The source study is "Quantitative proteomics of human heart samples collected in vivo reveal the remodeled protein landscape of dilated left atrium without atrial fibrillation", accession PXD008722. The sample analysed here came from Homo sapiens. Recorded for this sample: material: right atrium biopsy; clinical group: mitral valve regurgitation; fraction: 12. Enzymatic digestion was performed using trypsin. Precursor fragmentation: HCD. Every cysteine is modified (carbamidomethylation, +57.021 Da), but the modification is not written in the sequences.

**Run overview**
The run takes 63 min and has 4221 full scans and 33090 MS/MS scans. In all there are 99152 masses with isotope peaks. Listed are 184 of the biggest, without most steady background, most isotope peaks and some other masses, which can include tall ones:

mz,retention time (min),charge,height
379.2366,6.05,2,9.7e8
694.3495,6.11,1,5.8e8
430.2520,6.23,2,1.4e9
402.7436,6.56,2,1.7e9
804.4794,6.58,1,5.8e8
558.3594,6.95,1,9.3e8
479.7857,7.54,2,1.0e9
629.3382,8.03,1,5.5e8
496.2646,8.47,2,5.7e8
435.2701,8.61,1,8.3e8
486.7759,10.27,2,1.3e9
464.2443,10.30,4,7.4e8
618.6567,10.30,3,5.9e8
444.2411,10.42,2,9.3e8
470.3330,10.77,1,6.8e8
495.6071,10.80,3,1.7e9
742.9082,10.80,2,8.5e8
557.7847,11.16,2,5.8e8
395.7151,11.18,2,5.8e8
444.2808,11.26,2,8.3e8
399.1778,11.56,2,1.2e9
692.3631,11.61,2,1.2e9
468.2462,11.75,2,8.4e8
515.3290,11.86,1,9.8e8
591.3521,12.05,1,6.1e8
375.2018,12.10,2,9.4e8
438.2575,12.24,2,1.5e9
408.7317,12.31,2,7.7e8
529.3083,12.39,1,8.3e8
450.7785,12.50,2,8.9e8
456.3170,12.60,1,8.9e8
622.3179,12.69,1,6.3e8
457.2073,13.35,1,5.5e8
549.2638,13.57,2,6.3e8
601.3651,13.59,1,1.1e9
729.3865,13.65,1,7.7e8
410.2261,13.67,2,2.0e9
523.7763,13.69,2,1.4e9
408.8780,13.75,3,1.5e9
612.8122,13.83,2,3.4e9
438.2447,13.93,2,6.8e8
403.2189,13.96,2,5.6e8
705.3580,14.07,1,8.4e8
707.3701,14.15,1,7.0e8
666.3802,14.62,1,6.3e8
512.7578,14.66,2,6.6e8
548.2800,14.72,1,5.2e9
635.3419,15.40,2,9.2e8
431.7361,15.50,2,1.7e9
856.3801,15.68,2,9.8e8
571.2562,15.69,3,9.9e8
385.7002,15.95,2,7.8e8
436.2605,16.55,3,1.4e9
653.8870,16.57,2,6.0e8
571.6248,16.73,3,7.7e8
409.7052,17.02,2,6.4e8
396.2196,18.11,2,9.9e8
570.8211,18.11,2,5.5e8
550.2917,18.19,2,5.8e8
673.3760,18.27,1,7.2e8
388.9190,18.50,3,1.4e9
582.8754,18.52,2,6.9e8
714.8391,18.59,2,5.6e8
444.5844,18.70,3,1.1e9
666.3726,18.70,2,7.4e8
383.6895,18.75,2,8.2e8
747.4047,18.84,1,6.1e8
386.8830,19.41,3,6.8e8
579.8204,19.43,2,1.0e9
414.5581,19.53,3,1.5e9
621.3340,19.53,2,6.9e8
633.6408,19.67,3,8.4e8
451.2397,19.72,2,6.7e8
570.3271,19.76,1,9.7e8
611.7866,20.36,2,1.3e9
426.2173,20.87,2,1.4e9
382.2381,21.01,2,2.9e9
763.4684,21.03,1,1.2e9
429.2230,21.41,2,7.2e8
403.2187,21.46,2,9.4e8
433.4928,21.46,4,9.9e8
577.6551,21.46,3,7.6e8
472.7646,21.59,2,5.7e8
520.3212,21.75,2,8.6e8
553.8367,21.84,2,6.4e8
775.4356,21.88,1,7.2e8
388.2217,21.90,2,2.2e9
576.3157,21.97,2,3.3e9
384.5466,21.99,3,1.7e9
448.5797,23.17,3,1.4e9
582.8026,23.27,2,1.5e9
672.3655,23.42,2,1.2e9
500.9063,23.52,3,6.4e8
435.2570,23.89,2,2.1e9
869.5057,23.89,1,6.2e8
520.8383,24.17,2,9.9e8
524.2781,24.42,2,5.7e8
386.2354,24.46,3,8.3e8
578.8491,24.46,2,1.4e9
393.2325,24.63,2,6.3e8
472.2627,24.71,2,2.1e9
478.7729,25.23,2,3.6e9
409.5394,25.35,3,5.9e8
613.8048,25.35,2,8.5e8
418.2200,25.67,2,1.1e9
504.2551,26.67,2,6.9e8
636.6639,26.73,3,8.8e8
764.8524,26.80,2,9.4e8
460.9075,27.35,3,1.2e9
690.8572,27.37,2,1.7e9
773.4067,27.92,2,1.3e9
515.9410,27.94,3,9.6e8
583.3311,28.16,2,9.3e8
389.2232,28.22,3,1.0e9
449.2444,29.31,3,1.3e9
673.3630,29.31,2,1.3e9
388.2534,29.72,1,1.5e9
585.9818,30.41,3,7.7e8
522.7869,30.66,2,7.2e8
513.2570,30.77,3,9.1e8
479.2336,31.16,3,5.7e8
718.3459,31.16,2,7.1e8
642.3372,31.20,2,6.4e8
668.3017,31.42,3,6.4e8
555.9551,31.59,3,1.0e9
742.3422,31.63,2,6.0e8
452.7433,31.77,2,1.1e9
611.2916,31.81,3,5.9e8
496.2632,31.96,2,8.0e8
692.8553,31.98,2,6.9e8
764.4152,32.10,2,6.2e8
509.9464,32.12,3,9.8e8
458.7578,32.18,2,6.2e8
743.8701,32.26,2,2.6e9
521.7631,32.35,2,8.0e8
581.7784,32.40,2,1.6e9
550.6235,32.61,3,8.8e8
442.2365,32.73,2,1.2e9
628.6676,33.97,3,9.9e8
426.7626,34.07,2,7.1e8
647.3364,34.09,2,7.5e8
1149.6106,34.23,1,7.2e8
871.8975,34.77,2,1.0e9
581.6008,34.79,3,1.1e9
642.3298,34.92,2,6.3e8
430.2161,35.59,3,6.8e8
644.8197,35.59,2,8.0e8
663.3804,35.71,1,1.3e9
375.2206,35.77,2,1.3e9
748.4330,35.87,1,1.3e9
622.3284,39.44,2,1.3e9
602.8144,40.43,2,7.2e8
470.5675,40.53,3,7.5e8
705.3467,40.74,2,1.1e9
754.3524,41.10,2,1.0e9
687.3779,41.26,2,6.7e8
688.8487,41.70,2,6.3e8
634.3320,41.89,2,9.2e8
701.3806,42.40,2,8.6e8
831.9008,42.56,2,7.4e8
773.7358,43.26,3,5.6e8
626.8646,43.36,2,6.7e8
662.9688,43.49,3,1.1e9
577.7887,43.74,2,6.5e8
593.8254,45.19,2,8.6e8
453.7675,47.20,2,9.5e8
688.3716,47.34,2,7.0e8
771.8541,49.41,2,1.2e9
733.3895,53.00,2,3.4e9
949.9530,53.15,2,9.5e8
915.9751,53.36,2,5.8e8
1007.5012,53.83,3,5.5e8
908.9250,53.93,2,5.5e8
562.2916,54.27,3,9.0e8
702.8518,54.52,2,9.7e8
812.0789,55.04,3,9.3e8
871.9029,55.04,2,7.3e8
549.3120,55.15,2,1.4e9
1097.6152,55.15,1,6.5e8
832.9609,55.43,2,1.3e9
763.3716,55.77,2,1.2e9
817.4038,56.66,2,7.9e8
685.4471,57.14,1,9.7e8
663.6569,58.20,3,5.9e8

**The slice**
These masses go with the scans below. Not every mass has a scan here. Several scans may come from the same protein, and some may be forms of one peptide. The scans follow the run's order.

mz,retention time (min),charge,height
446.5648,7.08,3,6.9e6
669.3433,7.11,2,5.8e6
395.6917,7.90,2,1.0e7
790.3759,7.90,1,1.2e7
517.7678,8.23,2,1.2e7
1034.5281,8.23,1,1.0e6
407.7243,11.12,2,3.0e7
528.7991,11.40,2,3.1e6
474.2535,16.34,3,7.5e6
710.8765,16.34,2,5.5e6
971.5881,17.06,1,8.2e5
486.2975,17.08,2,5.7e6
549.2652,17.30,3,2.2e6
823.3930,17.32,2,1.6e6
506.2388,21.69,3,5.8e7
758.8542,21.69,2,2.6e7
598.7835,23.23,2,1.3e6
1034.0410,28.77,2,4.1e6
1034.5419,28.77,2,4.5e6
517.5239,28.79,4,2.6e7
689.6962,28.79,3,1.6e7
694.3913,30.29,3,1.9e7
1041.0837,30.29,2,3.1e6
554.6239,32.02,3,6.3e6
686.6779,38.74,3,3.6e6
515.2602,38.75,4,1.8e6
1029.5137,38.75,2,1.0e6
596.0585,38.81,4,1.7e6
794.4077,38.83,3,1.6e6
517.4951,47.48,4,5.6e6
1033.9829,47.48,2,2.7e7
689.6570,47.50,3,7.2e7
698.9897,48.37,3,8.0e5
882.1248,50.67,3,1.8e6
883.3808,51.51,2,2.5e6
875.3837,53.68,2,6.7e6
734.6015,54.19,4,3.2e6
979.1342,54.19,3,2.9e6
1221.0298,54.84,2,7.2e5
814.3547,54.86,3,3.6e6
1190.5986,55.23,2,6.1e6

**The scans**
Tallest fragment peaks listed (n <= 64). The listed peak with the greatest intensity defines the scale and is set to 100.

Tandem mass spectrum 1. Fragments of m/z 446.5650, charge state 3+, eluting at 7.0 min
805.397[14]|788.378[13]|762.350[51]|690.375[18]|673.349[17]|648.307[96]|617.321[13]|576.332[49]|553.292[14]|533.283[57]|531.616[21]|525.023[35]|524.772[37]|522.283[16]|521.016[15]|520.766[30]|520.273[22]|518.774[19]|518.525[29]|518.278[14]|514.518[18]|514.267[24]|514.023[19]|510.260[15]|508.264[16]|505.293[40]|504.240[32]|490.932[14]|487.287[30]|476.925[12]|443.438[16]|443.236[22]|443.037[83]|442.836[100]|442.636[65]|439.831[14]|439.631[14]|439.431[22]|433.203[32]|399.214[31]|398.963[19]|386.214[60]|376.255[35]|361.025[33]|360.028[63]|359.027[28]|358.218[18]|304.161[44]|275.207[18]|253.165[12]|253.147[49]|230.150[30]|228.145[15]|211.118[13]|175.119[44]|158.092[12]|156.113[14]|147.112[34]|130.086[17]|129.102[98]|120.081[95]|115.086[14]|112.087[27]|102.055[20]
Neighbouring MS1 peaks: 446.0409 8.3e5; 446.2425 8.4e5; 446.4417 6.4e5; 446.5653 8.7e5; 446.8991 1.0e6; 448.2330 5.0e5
Best match: ARGTFDNAETKK - high
Peak assignments:
102.055: E immonium
112.087: R-NH3 immonium
120.081: F immonium
129.102: y1-H2O
130.086: y1-NH3
147.112: y1
211.118: b2-NH3
228.145: b2
275.207: y2
358.218: a4
376.255: y3
386.214: b4
487.287: y4-H2O
505.293: y4
533.283: b5
576.332: y5
648.307: b6
673.349: y6-NH3
690.375: y6
762.350: b7
788.378: y7-NH3
805.397: y7

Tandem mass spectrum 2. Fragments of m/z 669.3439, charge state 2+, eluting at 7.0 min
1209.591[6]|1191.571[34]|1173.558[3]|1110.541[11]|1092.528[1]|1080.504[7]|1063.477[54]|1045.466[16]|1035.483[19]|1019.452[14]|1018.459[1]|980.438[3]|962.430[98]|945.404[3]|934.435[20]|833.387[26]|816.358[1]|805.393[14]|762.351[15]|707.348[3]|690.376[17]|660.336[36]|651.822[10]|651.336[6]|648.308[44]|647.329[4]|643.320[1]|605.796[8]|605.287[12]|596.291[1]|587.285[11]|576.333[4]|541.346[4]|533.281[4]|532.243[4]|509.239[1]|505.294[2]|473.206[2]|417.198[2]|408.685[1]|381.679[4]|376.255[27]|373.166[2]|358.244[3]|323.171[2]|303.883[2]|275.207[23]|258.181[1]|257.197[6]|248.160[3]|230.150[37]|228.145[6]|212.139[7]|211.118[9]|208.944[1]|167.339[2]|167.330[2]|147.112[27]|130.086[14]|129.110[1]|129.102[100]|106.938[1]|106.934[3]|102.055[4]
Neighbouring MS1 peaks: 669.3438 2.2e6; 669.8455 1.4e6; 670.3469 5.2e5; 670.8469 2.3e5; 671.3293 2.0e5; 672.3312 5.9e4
Same neutral mass as scan 1, at another charge and at about the same time. Shared peaks include scan 1's b6, b7, y1, y2, y3, y4, y5 and y6.
Best match: ARGTFDNAETKK - high
Peak assignments:
102.055: E immonium
129.102: y1-H2O
130.086: y1-NH3
147.112: y1
211.118: b2-NH3
212.139: int TK-H2O
228.145: b2
230.150: int TK
257.197: y2-H2O
258.181: y2-NH3
275.207: y2
358.244: y3-H2O
373.166: b7-NH3++
376.255: y3
381.679: b7++
408.685: b8-NH3++
417.198: b8++
473.206: b9-NH3++
505.294: y4
532.243: b10++
533.281: b5
576.333: y5
587.285: b11-H2O++
596.291: b11++
648.308: b6
660.336: parent-H2O++
690.376: y6
762.351: b7
805.393: a8
816.358: b8-NH3
833.387: b8
934.435: a9
945.404: b9-NH3
962.430: b9
1035.483: a10
1045.466: b10-H2O
1063.477: b10
1092.528: y10-H2O
1110.541: y10
1173.558: b11-H2O
1191.571: b11

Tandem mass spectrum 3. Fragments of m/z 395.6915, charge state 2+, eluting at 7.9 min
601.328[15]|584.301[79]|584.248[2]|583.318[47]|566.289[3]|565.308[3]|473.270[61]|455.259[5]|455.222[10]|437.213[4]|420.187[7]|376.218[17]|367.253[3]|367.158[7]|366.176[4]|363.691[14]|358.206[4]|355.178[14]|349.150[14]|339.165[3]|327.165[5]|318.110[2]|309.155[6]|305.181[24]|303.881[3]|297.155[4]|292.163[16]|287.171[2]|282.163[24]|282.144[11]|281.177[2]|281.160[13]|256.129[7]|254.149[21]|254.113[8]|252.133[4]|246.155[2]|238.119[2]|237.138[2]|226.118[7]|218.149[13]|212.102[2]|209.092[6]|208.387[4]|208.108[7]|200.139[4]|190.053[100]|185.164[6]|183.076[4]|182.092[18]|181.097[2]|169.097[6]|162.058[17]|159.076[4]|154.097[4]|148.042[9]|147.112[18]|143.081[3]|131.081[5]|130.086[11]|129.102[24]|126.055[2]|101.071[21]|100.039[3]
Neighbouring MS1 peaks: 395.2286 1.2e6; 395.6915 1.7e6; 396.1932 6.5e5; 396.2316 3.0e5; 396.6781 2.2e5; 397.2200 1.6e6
Best match: [Acetyl]-M[Oxidation]QPASAK - high
Peak assignments:
101.071: Q immonium
129.102: y1-H2O
130.086: y1-NH3
131.081: int AS-CO
147.112: y1
159.076: int AS
162.058: a1
169.097: int PA
190.053: b1
200.139: y2-H2O
218.149: y2
226.118: int QP
237.138: y5++
238.119: int PAS-H2O
254.113: b2-CH4SO
256.129: int PAS
287.171: y3-H2O
292.163: y6-H2O++
297.155: int QPA
305.181: y3
318.110: b2
327.165: int PASA
358.206: y4-H2O
363.691: parent-CH4SO++
376.218: y4
455.259: y5-H2O
473.270: y5
583.318: y6-H2O
584.301: y6-NH3
601.328: y6

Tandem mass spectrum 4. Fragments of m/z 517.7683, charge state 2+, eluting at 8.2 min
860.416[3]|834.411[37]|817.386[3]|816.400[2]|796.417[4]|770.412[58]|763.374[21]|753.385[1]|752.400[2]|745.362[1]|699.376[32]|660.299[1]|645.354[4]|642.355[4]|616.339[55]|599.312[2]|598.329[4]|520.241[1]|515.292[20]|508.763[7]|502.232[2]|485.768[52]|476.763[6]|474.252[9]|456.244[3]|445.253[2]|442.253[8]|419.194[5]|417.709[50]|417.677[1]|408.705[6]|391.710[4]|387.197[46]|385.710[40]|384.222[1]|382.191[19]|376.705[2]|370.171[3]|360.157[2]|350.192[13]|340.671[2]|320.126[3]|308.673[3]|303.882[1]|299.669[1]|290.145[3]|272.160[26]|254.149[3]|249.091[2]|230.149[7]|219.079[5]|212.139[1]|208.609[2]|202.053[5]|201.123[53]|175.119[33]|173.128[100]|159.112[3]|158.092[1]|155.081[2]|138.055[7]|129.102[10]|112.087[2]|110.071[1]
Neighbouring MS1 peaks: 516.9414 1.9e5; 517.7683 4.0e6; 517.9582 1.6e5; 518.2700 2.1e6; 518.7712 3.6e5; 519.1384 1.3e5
Best match: SLAM[Oxidation]TKPDR - high
Peak assignments:
112.087: R-NH3 immonium
158.092: y1-NH3
173.128: a2
175.119: y1
201.123: b2
212.139: int TK-H2O
219.079: int AM[Oxidation]
230.149: int TK
249.091: int M[Oxidation]T
254.149: b3-H2O
272.160: b3
290.145: y2
299.669: y5-H2O++
308.673: y5++
320.126: int AM[Oxidation]T
350.192: y6-CH4SO++
370.171: y3-NH3
382.191: y6++
385.710: y7-CH4SO++
387.197: y3
408.705: y7-H2O++
417.709: y7++
419.194: b4
442.253: y8-CH4SO++
456.244: b5-CH4SO
474.252: y8++
485.768: parent-CH4SO++
502.232: b5-H2O
508.763: parent-H2O++
515.292: y4
520.241: b5
598.329: y5-H2O
599.312: y5-NH3
616.339: y5
699.376: y6-CH4SO
745.362: y6-H2O
763.374: y6
770.412: y7-CH4SO
796.417: b8-CH4SO
816.400: y7-H2O
817.386: y7-NH3
834.411: y7
860.416: b8

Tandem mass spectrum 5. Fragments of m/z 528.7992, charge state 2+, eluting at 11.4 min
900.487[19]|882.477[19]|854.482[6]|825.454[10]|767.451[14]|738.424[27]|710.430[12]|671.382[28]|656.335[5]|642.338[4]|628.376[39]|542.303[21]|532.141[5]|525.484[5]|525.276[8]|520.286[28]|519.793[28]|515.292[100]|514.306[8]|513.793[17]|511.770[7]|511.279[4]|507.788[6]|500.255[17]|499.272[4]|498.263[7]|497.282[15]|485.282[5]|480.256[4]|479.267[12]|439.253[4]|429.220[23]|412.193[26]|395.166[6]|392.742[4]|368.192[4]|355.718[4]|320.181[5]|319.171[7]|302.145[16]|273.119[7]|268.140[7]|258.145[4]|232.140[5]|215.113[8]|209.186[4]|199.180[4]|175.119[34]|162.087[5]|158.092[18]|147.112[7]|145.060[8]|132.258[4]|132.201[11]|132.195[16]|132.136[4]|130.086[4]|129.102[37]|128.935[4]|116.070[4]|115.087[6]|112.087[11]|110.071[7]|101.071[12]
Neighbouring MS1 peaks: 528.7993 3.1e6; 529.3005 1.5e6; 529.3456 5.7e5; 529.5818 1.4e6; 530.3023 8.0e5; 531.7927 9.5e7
Best match: SGQRIPVSGR - high
Peak assignments:
101.071: Q immonium
112.087: R-NH3 immonium
145.060: b2
158.092: y1-NH3
175.119: y1
215.113: y2-NH3
232.140: y2
273.119: b3
302.145: y3-NH3
319.171: y3
320.181: b6++
392.742: y7++
412.193: b4-NH3
429.220: b4
485.282: y9++
497.282: y5-H2O
498.263: y5-NH3
514.306: a5
515.292: y5
519.793: parent-H2O++
520.286: parent-NH3++
525.276: b5-NH3
542.303: b5
628.376: y6
710.430: a7
738.424: b7
767.451: y7-NH3
825.454: b8
854.482: a9
882.477: b9

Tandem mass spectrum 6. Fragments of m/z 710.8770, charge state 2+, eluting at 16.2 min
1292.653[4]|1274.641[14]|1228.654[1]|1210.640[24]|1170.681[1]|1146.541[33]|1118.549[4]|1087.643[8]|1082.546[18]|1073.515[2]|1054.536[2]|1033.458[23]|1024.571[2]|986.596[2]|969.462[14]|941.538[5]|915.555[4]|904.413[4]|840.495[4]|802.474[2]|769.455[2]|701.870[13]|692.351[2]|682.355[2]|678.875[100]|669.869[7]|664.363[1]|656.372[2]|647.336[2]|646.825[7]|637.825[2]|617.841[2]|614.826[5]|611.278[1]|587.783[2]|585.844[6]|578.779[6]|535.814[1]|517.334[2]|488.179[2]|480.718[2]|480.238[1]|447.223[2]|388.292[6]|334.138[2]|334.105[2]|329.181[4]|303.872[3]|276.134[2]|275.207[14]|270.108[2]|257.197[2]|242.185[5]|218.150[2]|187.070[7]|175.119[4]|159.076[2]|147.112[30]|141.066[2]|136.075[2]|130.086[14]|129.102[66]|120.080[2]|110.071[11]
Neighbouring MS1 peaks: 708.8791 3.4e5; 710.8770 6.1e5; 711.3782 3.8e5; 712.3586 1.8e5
Best match: GEM[Oxidation]TALREELKK - high
Peak assignments:
129.102: y1-H2O
130.086: y1-NH3
147.112: y1
159.076: a2
187.070: b2
257.197: y2-H2O
270.108: b3-CH4SO
275.207: y2
334.105: b3
388.292: y3
488.179: b5-H2O
517.334: y4
535.814: y9-NH3++
585.844: y10-CH4SO++
617.841: y10++
637.825: b11++
678.875: parent-CH4SO++
701.870: parent-H2O++
802.474: y6
904.413: b8
915.555: y7
969.462: b9-CH4SO
986.596: y8
1033.458: b9
1082.546: b10-CH4SO
1087.643: y9
1118.549: a10
1146.541: b10
1170.681: y10-CH4SO
1210.640: b11-CH4SO
1274.641: b11

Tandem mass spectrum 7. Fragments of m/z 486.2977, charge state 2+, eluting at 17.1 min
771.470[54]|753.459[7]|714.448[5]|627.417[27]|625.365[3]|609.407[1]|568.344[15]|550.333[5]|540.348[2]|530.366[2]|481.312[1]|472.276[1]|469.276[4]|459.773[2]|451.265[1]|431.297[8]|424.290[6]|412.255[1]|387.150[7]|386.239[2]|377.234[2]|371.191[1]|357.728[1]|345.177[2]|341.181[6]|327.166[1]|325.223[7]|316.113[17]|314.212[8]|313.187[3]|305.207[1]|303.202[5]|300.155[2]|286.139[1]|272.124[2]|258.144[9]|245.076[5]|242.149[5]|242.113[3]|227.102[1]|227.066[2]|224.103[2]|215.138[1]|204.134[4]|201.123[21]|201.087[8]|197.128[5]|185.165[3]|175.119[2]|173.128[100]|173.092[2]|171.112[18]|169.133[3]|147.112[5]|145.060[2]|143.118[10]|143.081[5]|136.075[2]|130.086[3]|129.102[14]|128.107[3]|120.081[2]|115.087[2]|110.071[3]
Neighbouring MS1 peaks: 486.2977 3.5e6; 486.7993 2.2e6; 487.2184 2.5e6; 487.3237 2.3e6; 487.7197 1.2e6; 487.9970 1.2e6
Best match: SIGSPVKVGK - high
Peak assignments:
129.102: y1-H2O
130.086: y1-NH3
143.118: int IG-CO
145.060: int GS
147.112: y1
169.133: int PV-CO
171.112: int IG
173.128: a2
197.128: int PV
201.123: b2
204.134: y2
224.103: int GSP-H2O
242.113: int GSP
258.144: b3
303.202: y3
314.212: y6++
325.223: int PVK
327.166: b4-H2O
341.181: int GSPV
345.177: b4
357.728: y7++
377.234: y8-H2O++
386.239: y8++
412.255: int SPVK
424.290: int PVKV
431.297: y4
481.312: int PVKVG
530.366: y5
627.417: y6
714.448: y7
753.459: y8-H2O
771.470: y8

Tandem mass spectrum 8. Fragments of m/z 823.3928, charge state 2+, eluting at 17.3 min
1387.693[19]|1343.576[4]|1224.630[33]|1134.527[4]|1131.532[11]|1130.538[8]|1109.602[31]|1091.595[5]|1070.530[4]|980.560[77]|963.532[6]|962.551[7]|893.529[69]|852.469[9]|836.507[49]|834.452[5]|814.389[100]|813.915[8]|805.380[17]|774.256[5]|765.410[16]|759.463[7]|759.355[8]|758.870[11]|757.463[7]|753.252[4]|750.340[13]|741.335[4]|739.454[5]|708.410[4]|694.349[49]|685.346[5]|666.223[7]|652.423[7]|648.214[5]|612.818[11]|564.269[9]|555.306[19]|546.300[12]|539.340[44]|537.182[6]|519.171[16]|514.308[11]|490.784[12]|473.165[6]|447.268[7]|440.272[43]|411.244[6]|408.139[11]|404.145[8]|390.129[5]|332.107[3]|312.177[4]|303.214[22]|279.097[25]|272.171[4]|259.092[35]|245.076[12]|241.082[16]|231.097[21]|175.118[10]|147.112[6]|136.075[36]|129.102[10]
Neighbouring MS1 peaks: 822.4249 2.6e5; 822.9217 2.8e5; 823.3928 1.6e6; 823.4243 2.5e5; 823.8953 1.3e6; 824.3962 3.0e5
Best match: Q[Deamidated]EYDESGPSIVHRK - high
Peak assignments:
129.102: y1-H2O
136.075: Y immonium
147.112: y1
231.097: a2
241.082: b2-H2O
245.076: int DE
259.092: b2
279.097: int YD
303.214: y2
332.107: int DES
390.129: int EYD-H2O
404.145: b3-H2O
408.139: int EYD
440.272: y3
447.268: y8++
490.784: y9++
519.171: b4-H2O
537.182: b4
539.340: y4
546.300: y10-H2O++
555.306: y10++
612.818: y11++
648.214: b5-H2O
652.423: y5
666.223: b5
685.346: y12-H2O++
694.349: y12++
739.454: y6
741.335: b13-H2O++
750.340: b13++
753.252: b6
758.870: y13++
814.389: parent-H2O++
836.507: y7
893.529: y8
962.551: y9-H2O
963.532: y9-NH3
980.560: y9
1091.595: y10-H2O
1109.602: y10
1224.630: y11
1343.576: b12
1387.693: y12

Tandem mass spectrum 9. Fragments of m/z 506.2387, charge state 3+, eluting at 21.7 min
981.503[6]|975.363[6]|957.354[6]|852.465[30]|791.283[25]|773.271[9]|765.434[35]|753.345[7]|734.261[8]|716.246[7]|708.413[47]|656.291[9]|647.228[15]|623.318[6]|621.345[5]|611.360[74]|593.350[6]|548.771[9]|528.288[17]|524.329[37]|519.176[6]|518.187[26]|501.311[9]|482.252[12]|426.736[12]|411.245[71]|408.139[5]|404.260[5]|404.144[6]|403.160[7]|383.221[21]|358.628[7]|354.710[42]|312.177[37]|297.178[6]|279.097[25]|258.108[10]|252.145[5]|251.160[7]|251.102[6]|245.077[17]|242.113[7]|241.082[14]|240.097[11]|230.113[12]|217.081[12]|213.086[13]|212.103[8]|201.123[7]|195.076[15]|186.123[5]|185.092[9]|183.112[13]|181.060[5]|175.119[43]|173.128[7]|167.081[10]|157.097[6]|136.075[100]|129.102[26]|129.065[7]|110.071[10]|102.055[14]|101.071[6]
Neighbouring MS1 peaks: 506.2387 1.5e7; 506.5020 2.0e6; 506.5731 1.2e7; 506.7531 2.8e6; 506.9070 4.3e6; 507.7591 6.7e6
Best match: QEYDESGPSIVHR - high
Peak assignments:
101.071: a1
102.055: E immonium
110.071: H immonium
136.075: Y immonium
157.097: int PS-CO
167.081: int PS-H2O
173.128: int SI-CO
175.119: y1
183.112: int SI-H2O
185.092: int PS
201.123: int SI
217.081: int ES
230.113: a2
240.097: b2-H2O
241.082: b2-NH3
242.113: int SGP
245.077: int DE
251.102: int YD-CO
258.108: b2
279.097: int YD
297.178: y5-H2O++
312.177: y2
354.710: y6++
383.221: y7++
403.160: b3-H2O
404.144: b3-NH3
408.139: int EYD
411.245: y3
426.736: y8++
482.252: y9-H2O++
518.187: b4-H2O
519.176: b4-NH3
524.329: y4
548.771: y10++
593.350: y5-H2O
611.360: y5
647.228: b5-H2O
708.413: y6
734.261: b6-H2O
765.434: y7
791.283: b7-H2O
852.465: y8
975.363: b9-H2O
981.503: y9

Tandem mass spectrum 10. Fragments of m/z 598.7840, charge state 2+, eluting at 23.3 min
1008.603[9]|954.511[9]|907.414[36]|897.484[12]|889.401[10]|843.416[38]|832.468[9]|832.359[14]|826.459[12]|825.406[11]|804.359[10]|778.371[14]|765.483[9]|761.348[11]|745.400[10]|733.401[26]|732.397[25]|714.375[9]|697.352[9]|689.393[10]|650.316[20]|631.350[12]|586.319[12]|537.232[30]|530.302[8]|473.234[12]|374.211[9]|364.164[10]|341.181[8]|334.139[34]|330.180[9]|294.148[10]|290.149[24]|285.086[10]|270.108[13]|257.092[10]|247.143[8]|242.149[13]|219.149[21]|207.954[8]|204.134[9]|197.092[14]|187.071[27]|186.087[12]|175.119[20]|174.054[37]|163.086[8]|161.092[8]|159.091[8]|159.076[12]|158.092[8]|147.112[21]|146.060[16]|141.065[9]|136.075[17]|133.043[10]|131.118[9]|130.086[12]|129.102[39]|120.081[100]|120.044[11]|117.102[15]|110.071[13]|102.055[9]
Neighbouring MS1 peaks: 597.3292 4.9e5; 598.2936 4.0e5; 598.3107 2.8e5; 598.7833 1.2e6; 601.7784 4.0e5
Best match: VW[Trp->Kynurenin]EQIDQM[Oxidation]K - fairly high
Peak assignments:
102.055: E immonium
129.102: y1-H2O
130.086: y1-NH3
147.112: y1
159.091: W immonium
290.149: b2
294.148: y2
473.234: y4-CH4SO
537.232: y4
586.319: y5-CH4SO
650.316: y5
714.375: y6-CH4SO
761.348: y6-NH3
778.371: y6
843.416: y7-CH4SO
889.401: y7-H2O
907.414: y7

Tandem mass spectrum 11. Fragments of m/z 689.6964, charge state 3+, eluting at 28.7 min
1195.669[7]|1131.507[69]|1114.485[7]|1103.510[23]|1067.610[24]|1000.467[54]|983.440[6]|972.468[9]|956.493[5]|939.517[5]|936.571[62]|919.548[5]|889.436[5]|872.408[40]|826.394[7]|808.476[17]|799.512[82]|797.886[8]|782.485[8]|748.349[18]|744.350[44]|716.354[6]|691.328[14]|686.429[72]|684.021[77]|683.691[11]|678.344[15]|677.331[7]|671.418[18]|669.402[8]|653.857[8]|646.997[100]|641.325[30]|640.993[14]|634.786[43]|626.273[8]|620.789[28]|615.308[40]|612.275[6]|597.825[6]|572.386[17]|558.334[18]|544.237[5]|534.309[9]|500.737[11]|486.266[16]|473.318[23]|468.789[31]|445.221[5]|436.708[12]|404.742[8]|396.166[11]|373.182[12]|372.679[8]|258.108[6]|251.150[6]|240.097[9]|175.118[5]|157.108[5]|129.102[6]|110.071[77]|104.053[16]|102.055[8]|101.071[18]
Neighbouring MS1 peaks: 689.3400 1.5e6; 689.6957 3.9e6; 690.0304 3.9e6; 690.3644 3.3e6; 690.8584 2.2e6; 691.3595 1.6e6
Best match: RSELEEQQMHLNVGLRK - high
Peak assignments:
101.071: Q immonium
102.055: E immonium
104.053: M immonium
110.071: H immonium
129.102: y1-H2O
240.097: int EQ-H2O
251.150: int HL
258.108: int EQ
372.679: b6++
373.182: b3
436.708: b7++
468.789: y8++
473.318: y4
486.266: b4
500.737: b8++
534.309: y9++
572.386: y5
615.308: b5
626.273: b10-NH3++
634.786: b10++
653.857: y11-NH3++
669.402: y6-NH3
683.691: parent-H2O+++
684.021: parent-NH3+++
686.429: y6
691.328: b11++
716.354: a6
744.350: b6
748.349: b12++
782.485: y7-NH3
797.886: b13++
799.512: y7
826.394: b14++
872.408: b7
919.548: y8-NH3
936.571: y8
972.468: a8
983.440: b8-NH3
1000.467: b8
1067.610: y9
1103.510: a9
1114.485: b9-NH3
1131.507: b9
1195.669: y10

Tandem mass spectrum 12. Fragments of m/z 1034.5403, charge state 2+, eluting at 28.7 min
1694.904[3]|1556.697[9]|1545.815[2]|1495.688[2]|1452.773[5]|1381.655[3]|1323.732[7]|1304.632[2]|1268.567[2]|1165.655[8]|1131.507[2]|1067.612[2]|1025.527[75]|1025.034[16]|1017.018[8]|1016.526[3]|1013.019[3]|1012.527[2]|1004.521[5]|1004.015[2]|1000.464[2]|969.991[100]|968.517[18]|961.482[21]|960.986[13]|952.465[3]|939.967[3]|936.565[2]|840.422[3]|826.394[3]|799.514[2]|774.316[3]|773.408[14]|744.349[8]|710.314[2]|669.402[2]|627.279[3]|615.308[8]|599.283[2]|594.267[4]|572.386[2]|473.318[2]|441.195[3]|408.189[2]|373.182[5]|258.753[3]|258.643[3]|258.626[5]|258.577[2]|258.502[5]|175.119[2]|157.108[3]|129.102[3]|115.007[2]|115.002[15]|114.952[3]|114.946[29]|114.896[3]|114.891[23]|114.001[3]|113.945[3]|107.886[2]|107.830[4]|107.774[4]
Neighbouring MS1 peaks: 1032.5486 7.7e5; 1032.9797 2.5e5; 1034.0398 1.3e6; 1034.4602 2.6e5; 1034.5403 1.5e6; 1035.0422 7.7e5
Best match: RSELEEQQMHLNVGLRK as its M+1 isotope - high
Peak assignments:
129.102: y1-H2O
373.182: b3
473.318: y4
572.386: y5
615.308: b5
669.402: y6-NH3
744.349: b6
799.514: y7
826.394: b14++
936.565: y8
952.465: b16-NH3++
960.986: b16++
961.482: b16++ iso1
1000.464: b8
1025.034: parent-H2O++
1025.527: parent-NH3++
1067.612: y9
1131.507: b9
1268.567: b10
1323.732: y11
1381.655: b11
1452.773: y12
1495.688: b12
1694.904: y14

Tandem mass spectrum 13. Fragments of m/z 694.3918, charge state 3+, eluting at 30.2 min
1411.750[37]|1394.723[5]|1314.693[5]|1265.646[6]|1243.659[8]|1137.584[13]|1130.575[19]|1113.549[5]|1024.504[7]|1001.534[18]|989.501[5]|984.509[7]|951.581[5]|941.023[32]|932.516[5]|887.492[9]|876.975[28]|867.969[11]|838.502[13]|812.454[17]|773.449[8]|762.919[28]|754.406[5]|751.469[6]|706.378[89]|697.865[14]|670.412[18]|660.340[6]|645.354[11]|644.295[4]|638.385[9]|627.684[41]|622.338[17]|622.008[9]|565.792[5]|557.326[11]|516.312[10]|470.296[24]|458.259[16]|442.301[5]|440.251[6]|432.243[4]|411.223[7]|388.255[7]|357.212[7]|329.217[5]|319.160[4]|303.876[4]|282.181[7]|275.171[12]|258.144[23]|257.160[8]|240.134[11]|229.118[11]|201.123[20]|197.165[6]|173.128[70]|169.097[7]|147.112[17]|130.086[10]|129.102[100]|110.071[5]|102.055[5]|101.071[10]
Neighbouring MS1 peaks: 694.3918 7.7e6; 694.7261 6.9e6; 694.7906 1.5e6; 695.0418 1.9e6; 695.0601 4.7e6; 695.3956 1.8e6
Best match: TVKEVLPALENNKEQIQK - high
Peak assignments:
101.071: Q immonium
102.055: E immonium
129.102: y1-H2O
130.086: y1-NH3
147.112: y1
169.097: int PA
173.128: a2
201.123: b2
229.118: int EV
257.160: y2-H2O
258.144: y2-NH3
275.171: y2
282.181: int LPA
329.217: b3
357.212: int VKE
388.255: y3
411.223: int PALE
440.251: b4-H2O
458.259: b4
470.296: int KEVL
516.312: y4
557.326: b5
565.792: y9++
622.338: y10++
627.684: y16+++
645.354: y5
670.412: b6
697.865: y12-NH3++
706.378: y12++
754.406: y13-NH3++
762.919: y13++
773.449: y6
812.454: y14++
838.502: b8
867.969: y15-H2O++
876.975: y15++
887.492: y7
932.516: y16-NH3++
941.023: y16++
951.581: b9
984.509: y8-NH3
1001.534: y8
1113.549: y9-NH3
1130.575: y9
1243.659: y10
1314.693: y11
1394.723: y12-NH3
1411.750: y12

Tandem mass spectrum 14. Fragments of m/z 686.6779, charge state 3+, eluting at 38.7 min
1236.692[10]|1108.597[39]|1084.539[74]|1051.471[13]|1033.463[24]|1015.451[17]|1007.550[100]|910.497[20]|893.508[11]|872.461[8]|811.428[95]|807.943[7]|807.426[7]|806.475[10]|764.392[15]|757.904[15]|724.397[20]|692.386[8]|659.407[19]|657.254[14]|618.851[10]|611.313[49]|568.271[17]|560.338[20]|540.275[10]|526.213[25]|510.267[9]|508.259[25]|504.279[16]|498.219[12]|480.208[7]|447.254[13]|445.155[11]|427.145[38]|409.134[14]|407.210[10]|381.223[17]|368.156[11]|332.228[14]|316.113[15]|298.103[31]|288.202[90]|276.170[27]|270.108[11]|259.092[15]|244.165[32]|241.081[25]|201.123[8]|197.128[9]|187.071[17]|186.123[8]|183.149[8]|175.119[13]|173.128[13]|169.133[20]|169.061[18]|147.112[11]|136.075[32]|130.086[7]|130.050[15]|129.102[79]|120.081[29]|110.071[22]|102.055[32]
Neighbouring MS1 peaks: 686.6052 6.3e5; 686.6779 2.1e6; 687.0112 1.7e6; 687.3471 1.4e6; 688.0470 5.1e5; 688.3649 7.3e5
Best match: EGEEVMFKTPVSITEHPK - high
Peak assignments:
102.055: a1
110.071: H immonium
120.081: F immonium
129.102: y1-H2O
130.086: y1-NH3
147.112: y1
169.061: b2-H2O
169.133: int PV-CO
173.128: int SI-CO
187.071: b2
197.128: int PV
201.123: int SI
241.081: int EE-H2O
244.165: y2
259.092: int EE
276.170: int FK
298.103: b3-H2O
316.113: b3
368.156: int TEH
381.223: y3
407.210: int MFK
427.145: b4-H2O
445.155: b4
504.279: y9++
508.259: int MFKT
510.267: y4
526.213: b5-H2O
611.313: y5
618.851: y11++
657.254: b6-H2O
692.386: y12++
724.397: y6
757.904: y13++
811.428: y7
910.497: y8
1007.550: y9
1033.463: b9-H2O
1051.471: b9
1108.597: y10
1236.692: y11

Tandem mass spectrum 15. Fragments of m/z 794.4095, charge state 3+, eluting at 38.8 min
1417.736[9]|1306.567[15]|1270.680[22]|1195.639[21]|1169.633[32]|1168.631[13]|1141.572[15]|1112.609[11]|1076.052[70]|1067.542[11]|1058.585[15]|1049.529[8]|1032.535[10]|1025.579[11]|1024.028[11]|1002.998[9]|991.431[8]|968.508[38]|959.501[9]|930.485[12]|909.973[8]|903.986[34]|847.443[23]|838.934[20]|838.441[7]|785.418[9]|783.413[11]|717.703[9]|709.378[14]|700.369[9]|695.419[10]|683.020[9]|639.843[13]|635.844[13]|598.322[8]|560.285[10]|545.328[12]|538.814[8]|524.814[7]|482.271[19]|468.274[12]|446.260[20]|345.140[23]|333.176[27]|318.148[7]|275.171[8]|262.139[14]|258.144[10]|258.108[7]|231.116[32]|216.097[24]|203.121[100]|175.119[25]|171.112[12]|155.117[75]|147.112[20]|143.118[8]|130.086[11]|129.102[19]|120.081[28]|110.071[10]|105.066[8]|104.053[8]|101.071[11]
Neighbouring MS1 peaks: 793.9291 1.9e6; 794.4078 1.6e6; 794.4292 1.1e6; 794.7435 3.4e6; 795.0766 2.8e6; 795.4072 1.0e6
Best match: VMSQEIQEQLHKQQEVIADK - high
Peak assignments:
101.071: Q immonium
104.053: M immonium
110.071: H immonium
129.102: y1-H2O
130.086: y1-NH3
147.112: y1
203.121: a2
216.097: int SQ
231.116: b2
258.108: int QE
262.139: y2
318.148: b3
333.176: y3
345.140: int SQE
446.260: y4
545.328: y5
598.322: y10++
717.703: y18+++
783.413: y13++
838.441: y14-H2O++
838.934: y14-NH3++
847.443: y14++
903.986: y15++
930.485: y8
959.501: y16-H2O++
968.508: y16++
1024.028: y17-NH3++
1032.535: y17++
1058.585: y9
1067.542: y18-NH3++
1076.052: y18++
1141.572: y19++
1195.639: y10

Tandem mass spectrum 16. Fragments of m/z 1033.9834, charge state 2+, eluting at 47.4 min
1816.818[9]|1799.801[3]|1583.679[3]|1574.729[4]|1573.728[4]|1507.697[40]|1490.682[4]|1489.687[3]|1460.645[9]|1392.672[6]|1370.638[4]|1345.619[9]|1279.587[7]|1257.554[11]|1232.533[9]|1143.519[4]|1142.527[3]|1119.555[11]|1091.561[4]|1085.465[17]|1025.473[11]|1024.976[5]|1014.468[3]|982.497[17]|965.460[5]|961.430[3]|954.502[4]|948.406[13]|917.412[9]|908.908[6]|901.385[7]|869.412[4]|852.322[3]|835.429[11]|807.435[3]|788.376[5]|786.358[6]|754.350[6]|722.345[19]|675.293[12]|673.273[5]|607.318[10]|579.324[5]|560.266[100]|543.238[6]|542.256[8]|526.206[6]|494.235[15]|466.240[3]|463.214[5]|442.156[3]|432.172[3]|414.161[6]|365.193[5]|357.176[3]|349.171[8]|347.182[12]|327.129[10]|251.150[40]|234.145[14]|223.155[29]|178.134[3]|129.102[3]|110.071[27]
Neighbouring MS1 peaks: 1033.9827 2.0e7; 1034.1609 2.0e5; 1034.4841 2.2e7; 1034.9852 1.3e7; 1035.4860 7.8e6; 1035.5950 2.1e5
Best match: HLNEIDLFHCIDPNDSK - high
Peak assignments:
110.071: H immonium
129.102: y1-H2O
223.155: a2
234.145: y2
251.150: b2
327.129: int DPN
347.182: b3-H2O
349.171: y3
357.176: int LNE
365.193: b3
414.161: int PNDS
442.156: int DPND
463.214: y4
466.240: a4
494.235: b4
526.206: int HCID
542.256: y5-H2O
543.238: y9++
560.266: y5
579.324: a5
607.318: b5
675.293: y6
722.345: b6
754.350: b12++
788.376: y7
807.435: a7
835.429: b7
908.908: y15++
917.412: b15++
948.406: y8
954.502: a8
965.460: y16++
982.497: b8
1024.976: parent-H2O++
1025.473: parent-NH3++
1085.465: y9
1091.561: a9
1119.555: b9
1232.533: y10
1279.587: b10
1345.619: y11
1392.672: b11
1460.645: y12
1489.687: b12-H2O
1490.682: b12-NH3
1507.697: b12
1573.728: y13
1574.729: y13 iso1
1799.801: y15-NH3
1816.818: y15

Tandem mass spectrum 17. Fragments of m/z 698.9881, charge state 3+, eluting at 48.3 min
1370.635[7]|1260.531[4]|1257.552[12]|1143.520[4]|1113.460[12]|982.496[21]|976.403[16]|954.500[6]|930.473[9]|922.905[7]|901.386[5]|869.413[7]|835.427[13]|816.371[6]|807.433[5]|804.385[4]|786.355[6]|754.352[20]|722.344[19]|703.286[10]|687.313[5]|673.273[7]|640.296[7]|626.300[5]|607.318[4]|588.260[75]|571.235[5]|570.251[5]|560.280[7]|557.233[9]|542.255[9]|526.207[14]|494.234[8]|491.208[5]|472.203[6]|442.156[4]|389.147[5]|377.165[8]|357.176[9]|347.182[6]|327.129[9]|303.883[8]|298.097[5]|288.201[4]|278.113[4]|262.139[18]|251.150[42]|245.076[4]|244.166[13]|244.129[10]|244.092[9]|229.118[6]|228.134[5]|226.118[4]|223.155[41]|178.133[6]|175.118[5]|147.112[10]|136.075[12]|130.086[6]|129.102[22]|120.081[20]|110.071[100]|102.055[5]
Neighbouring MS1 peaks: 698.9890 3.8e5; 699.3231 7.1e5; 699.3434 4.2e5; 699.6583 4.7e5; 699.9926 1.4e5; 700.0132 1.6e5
Compared with scan 16, this peptide measures about 27.99 Da heavier. The peaks in common include scan 16's b2, b4, b5, b6, b7, b8 and b12++. Moved by the same mass: scan 16's y2 to 262.139, y3 to 377.165, y4 to 491.208, y5 to 588.260, y6 to 703.286.
Best match: HLNEIDLFHCIDPNDS[Formyl]K - fairly high
Peak assignments:
102.055: E immonium
110.071: H immonium
120.081: F immonium
129.102: y1-H2O
130.086: y1-NH3
147.112: y1
223.155: a2
228.134: int LN
229.118: int ID
244.092: int NE
244.129: y2-H2O
251.150: b2
262.139: y2
298.097: int HC
327.129: int DPN
347.182: b3-H2O
357.176: int LNE
377.165: y3
389.147: int CID
442.156: int DPND
472.203: int NEID
491.208: y4
494.234: b4
526.207: int HCID
557.233: y9++
560.280: b9++
570.251: y5-H2O
571.235: y5-NH3
588.260: y5
607.318: b5
640.296: b10++
687.313: y11++
703.286: y6
722.344: b6
754.352: b12++
807.433: a7
816.371: y7
835.427: b7
922.905: y15++
954.500: a8
976.403: y8
982.496: b8
1113.460: y9
1260.531: y10

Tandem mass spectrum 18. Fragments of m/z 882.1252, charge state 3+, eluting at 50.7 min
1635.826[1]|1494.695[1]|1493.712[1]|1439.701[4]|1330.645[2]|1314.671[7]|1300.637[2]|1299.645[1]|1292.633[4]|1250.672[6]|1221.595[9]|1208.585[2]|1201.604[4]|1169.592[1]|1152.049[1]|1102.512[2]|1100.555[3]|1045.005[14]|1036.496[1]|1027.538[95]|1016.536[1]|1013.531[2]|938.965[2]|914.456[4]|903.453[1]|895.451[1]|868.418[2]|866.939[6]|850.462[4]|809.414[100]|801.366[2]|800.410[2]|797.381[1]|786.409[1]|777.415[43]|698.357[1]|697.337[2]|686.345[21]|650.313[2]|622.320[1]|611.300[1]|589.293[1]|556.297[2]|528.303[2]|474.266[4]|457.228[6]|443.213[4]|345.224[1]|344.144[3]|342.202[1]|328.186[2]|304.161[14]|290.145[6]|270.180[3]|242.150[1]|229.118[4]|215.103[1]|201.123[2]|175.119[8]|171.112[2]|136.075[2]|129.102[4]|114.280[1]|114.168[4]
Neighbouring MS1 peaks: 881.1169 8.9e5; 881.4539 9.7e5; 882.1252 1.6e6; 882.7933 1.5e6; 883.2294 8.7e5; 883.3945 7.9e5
Best match: KVLVTVEEDDTIMEELVDNHGKK as its M+3 isotope - low
Peak assignments:
129.102: y1-H2O
650.313: y11++
698.357: y6
914.456: b16-NH3++
1013.531: b9
1299.645: y11
1300.637: y11 iso1

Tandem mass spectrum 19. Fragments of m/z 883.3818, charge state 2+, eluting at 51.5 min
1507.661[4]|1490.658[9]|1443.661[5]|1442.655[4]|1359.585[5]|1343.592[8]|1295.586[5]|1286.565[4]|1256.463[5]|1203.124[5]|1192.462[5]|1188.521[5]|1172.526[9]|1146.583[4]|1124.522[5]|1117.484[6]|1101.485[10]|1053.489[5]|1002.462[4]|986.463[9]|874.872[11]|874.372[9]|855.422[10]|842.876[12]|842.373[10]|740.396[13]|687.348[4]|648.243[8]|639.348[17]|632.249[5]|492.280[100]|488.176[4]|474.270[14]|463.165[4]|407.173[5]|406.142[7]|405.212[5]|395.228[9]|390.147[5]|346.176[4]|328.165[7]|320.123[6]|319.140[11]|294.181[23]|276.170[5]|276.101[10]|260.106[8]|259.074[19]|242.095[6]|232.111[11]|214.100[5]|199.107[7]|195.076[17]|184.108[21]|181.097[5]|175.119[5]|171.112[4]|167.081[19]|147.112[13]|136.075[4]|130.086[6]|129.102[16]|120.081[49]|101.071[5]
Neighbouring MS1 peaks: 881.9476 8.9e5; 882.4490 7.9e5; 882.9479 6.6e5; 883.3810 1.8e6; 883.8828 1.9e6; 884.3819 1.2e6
Best match: QM[Oxidation]FGNADMN[Deamidated]TFPTFK - high
Peak assignments:
101.071: a1
120.081: F immonium
129.102: y1-H2O
130.086: y1-NH3
147.112: y1
171.112: int PT-CO
181.097: int PT-H2O
199.107: int PT
259.074: b2-NH3
276.101: b2
276.170: y2-H2O
294.181: y2
319.140: int FGN
328.165: int TFP-H2O
346.176: int TFP
395.228: y3
406.142: b3-NH3
463.165: b4-NH3
474.270: y4-H2O
492.280: y4
639.348: y5
648.243: b6-NH3
740.396: y6
855.422: y7
874.372: parent-H2O++
874.872: parent-NH3++
986.463: y8
1101.485: y9
1172.526: y10
1256.463: b11-H2O
1286.565: y11
1343.592: y12
1490.658: y13

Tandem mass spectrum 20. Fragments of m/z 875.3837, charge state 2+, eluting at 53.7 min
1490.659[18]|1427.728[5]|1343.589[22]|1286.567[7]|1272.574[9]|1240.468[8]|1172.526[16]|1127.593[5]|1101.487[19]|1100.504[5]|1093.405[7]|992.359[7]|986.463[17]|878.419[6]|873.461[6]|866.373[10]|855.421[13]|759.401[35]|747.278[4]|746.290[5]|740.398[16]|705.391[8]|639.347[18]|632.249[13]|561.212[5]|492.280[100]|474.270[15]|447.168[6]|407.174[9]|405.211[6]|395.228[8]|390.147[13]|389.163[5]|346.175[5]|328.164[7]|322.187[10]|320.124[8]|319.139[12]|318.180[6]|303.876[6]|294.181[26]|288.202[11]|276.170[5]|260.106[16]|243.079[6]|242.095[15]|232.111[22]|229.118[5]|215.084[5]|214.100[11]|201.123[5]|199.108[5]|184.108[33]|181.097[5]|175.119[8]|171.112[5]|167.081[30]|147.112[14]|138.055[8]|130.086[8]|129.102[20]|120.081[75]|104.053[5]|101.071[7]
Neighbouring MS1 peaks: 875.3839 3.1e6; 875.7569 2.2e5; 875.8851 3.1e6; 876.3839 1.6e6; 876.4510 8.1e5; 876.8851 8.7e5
Compared with scan 19, this peptide measures about 16.00 Da lighter. Recurring here: scan 19's y6, y7, y8, y9, y10, y11, y12 and y13. Shifted by that mass: that scan's b2 to 260.106.
Best match: QMFGNADMN[Deamidated]TFPTFK - high
Peak assignments:
101.071: a1
104.053: M immonium
120.081: F immonium
129.102: y1-H2O
130.086: y1-NH3
147.112: y1
171.112: int PT-CO
181.097: int PT-H2O
199.108: int PT
232.111: a2
242.095: b2-H2O
243.079: b2-NH3
260.106: b2
276.170: y2-H2O
294.181: y2
319.139: int FGN
328.164: int TFP-H2O
346.175: int TFP
389.163: b3-H2O
390.147: b3-NH3
395.228: y3
407.174: b3
447.168: b4-NH3
474.270: y4-H2O
492.280: y4
561.212: b5-NH3
632.249: b6-NH3
639.347: y5
740.398: y6
746.290: b7-H2O
747.278: b7-NH3
855.421: y7
866.373: parent-H2O++
986.463: y8
992.359: b9-H2O
1093.405: b10-H2O
1101.487: y9
1172.526: y10
1240.468: b11-H2O
1286.567: y11
1343.589: y12
1490.659: y13

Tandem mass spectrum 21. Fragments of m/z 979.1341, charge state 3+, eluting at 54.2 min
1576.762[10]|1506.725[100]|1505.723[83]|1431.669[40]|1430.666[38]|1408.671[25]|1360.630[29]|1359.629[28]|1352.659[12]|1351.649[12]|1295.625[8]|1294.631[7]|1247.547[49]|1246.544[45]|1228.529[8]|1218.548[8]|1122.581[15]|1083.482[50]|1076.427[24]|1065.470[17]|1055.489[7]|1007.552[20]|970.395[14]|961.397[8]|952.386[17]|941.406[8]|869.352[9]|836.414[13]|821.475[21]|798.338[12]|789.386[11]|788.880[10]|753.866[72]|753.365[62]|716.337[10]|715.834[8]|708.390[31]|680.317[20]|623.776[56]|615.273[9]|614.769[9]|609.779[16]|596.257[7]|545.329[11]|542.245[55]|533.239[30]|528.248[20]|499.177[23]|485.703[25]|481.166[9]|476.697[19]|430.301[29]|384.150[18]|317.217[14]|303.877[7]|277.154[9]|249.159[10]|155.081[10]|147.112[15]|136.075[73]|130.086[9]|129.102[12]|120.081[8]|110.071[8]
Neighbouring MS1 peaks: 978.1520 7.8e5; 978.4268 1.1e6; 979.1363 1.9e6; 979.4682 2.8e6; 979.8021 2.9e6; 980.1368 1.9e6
Best match: YTHGHGSETLYLAPGGGDDWIYDLGIK - high
Peak assignments:
110.071: H immonium
129.102: y1-H2O
130.086: y1-NH3
136.075: Y immonium
147.112: y1
155.081: int PG
249.159: int LY-CO
277.154: int LY
317.217: y3
384.150: int PGGGD
430.301: y4
476.697: b9-H2O++
485.703: b9++
499.177: int PGGGDD
533.239: b10-H2O++
542.245: b10++
545.329: y5
596.257: b5
614.769: b11-H2O++
615.273: b11-H2O++ iso1
623.776: b11++
680.317: b12++
708.390: y6
715.834: b13++
716.337: b13++ iso1
753.365: y14++
753.866: y14++ iso1
788.880: y15++
789.386: y15++ iso1
821.475: y7
836.414: y16-H2O++
869.352: b8
952.386: b9-H2O
970.395: b9
1007.552: y8
1055.489: a10
1065.470: b10-H2O
1083.482: b10
1122.581: y9
1218.548: a11
1228.529: b11-H2O
1246.544: b11
1247.547: b11 iso1
1294.631: y11
1295.625: y11 iso1
1351.649: y12
1352.659: y12 iso1
1359.629: b12
1360.630: b12 iso1
1408.671: y13
1430.666: b13
1431.669: b13 iso1
1505.723: y14
1506.725: y14 iso1
1576.762: y15

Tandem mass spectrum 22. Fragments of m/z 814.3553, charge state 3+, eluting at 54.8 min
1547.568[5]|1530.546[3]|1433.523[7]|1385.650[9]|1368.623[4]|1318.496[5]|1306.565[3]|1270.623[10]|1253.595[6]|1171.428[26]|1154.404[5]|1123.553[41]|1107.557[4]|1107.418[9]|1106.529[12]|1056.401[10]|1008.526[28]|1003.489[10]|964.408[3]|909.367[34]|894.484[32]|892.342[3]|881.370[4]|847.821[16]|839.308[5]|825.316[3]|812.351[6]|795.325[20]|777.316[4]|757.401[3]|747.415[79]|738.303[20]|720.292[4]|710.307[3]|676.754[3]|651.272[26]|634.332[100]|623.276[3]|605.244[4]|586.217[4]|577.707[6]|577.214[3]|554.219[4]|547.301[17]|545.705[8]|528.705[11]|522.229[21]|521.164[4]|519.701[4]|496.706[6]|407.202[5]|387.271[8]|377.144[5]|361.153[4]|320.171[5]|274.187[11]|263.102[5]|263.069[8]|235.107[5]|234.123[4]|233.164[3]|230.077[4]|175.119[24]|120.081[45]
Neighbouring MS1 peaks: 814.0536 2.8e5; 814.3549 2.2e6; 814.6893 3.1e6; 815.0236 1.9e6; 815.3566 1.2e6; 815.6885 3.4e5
Best match: RYSDESGNM[Oxidation]DFDNFISCLVR - high
Peak assignments:
120.081: F immonium
175.119: y1
230.077: int DN
235.107: int DF-CO
263.069: int M[Oxidation]D
263.102: int DF
274.187: y2
320.171: b2
361.153: int ISC
377.144: int FDN
387.271: y3
407.202: b3
519.701: b9-H2O++
522.229: b4
528.705: b9++
547.301: y4
577.214: b10-H2O++
577.707: b10-NH3++
586.217: b10++
623.276: a5
634.332: y5
651.272: b5
710.307: a6
720.292: b6-H2O
738.303: b6
747.415: y6
777.316: b7-H2O
795.325: b7
839.308: b14-NH3++
847.821: b14++
881.370: a8
892.342: b8-NH3
894.484: y7
909.367: b8
1008.526: y8
1056.401: b9
1106.529: y9-NH3
1123.553: y9
1154.404: b10-NH3
1171.428: b10
1253.595: y10-NH3
1270.623: y10
1318.496: b11
1368.623: y11-NH3
1385.650: y11
1433.523: b12
1530.546: b13-NH3
1547.568: b13

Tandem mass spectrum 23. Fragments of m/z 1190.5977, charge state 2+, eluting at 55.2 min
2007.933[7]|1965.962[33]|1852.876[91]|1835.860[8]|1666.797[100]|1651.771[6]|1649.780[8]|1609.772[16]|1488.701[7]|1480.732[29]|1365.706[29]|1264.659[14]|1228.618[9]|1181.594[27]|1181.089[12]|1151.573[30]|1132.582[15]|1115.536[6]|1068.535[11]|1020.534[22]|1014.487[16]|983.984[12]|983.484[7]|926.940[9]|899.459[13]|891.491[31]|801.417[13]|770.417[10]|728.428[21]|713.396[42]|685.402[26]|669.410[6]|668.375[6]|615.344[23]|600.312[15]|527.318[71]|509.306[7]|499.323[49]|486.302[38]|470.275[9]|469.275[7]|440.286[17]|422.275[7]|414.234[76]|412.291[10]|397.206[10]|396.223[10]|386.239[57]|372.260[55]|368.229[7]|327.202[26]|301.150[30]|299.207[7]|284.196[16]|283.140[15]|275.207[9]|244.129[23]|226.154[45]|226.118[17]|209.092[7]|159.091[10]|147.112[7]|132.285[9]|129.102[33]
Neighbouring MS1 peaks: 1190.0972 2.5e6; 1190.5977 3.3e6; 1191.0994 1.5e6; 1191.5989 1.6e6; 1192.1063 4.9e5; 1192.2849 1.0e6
Best match: NKGITWGEETLMEYLENPKK - high
Peak assignments:
129.102: y1-H2O
147.112: y1
159.091: W immonium
226.118: b2-NH3
275.207: y2
283.140: b3-NH3
299.207: int KGI
372.260: y3
396.223: b4-NH3
469.275: y4-NH3
486.302: y4
615.344: y5
728.428: y6
891.491: y7
1020.534: y8
1151.573: y9
1181.594: parent-H2O++
1264.659: y10
1365.706: y11

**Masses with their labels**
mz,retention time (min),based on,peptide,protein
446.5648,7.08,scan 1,ARGTFDNAETKK,DYNC1H1
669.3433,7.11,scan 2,ARGTFDNAETKK,DYNC1H1
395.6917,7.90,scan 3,[Acetyl]-M[Oxidation]QPASAK,PTGES3
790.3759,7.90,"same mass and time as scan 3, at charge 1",[Acetyl]-M[Oxidation]QPASAK,PTGES3
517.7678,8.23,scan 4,SLAM[Oxidation]TKPDR,DYNC1H1
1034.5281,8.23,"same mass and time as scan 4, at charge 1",SLAM[Oxidation]TKPDR,DYNC1H1
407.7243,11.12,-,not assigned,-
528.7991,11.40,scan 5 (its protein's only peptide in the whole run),SGQRIPVSGR,FDX2 (rests on one peptide)
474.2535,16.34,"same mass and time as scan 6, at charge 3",GEM[Oxidation]TALREELKK,DYNC1H1
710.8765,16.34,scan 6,GEM[Oxidation]TALREELKK,DYNC1H1
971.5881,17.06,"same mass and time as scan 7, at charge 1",SIGSPVKVGK,TMX3
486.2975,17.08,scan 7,SIGSPVKVGK,TMX3
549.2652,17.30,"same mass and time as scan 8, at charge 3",Q[Deamidated]EYDESGPSIVHRK,ACTG1 (or a close relative)
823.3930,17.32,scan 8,Q[Deamidated]EYDESGPSIVHRK,ACTG1 (or a close relative)
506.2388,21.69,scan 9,QEYDESGPSIVHR,ACTG1 (or a close relative)
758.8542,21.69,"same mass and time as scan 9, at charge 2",QEYDESGPSIVHR,ACTG1 (or a close relative)
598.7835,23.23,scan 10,VW[Trp->Kynurenin]EQIDQM[Oxidation]K,DYNC1H1
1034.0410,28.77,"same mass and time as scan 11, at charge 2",RSELEEQQMHLNVGLRK,DYNC1H1
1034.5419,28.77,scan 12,RSELEEQQMHLNVGLRK as its M+1 isotope,DYNC1H1
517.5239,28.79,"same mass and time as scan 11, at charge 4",RSELEEQQMHLNVGLRK,DYNC1H1
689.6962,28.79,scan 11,RSELEEQQMHLNVGLRK,DYNC1H1
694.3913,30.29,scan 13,TVKEVLPALENNKEQIQK,PFDN2
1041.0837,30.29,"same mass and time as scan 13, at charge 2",TVKEVLPALENNKEQIQK,PFDN2
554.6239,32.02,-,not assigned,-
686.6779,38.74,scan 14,EGEEVMFKTPVSITEHPK,DYNC1H1
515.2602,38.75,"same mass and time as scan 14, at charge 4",EGEEVMFKTPVSITEHPK,DYNC1H1
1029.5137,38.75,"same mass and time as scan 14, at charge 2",EGEEVMFKTPVSITEHPK,DYNC1H1
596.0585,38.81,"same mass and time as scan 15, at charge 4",VMSQEIQEQLHKQQEVIADK,DYNC1H1
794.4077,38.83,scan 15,VMSQEIQEQLHKQQEVIADK,DYNC1H1
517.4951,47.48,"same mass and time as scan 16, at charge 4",HLNEIDLFHCIDPNDSK,PTGES3
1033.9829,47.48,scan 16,HLNEIDLFHCIDPNDSK,PTGES3
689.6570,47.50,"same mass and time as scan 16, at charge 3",HLNEIDLFHCIDPNDSK,PTGES3
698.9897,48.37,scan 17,HLNEIDLFHCIDPNDS[Formyl]K,PTGES3
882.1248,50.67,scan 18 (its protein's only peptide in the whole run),KVLVTVEEDDTIMEELVDNHGKK as its M+3 isotope (only a guess),"NANS, if the peptide is right (rests on one peptide)"
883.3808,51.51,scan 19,QM[Oxidation]FGNADMN[Deamidated]TFPTFK,ATP5PF
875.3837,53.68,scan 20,QMFGNADMN[Deamidated]TFPTFK,ATP5PF
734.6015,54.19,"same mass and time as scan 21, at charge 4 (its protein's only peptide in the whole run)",YTHGHGSETLYLAPGGGDDWIYDLGIK,CPB2 (rests on one peptide)
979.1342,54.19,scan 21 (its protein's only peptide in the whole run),YTHGHGSETLYLAPGGGDDWIYDLGIK,CPB2 (rests on one peptide)
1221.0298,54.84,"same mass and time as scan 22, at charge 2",RYSDESGNM[Oxidation]DFDNFISCLVR,CAPNS1
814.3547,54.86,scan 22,RYSDESGNM[Oxidation]DFDNFISCLVR,CAPNS1
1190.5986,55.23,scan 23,NKGITWGEETLMEYLENPKK,"CYCS of Bos taurus, a contaminant"

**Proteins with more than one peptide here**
- Scans 1, 2, 4, 6, 10, 11, 12, 14 and 15: 7 peptides of Cytoplasmic dynein 1 heavy chain 1 (DYNC1H1, Q14204). These scans cover residues 1089-1100, 1339-1347, 1680-1697, 2038-2046, 2173-2184, 3191-3207 and 3255-3274 of its 4646 residues.
- Scans 3, 16 and 17: 2 peptides of Prostaglandin E synthase 3 (PTGES3, Q15185). These scans cover residues 1-7 and 49-65 of its 160 residues.
- Scans 8 and 9: 2 peptides of Actin, cytoplasmic 2 (ACTG1, P63261). These scans cover residues 360-373 of its 375 residues. Each could also come from a close relative.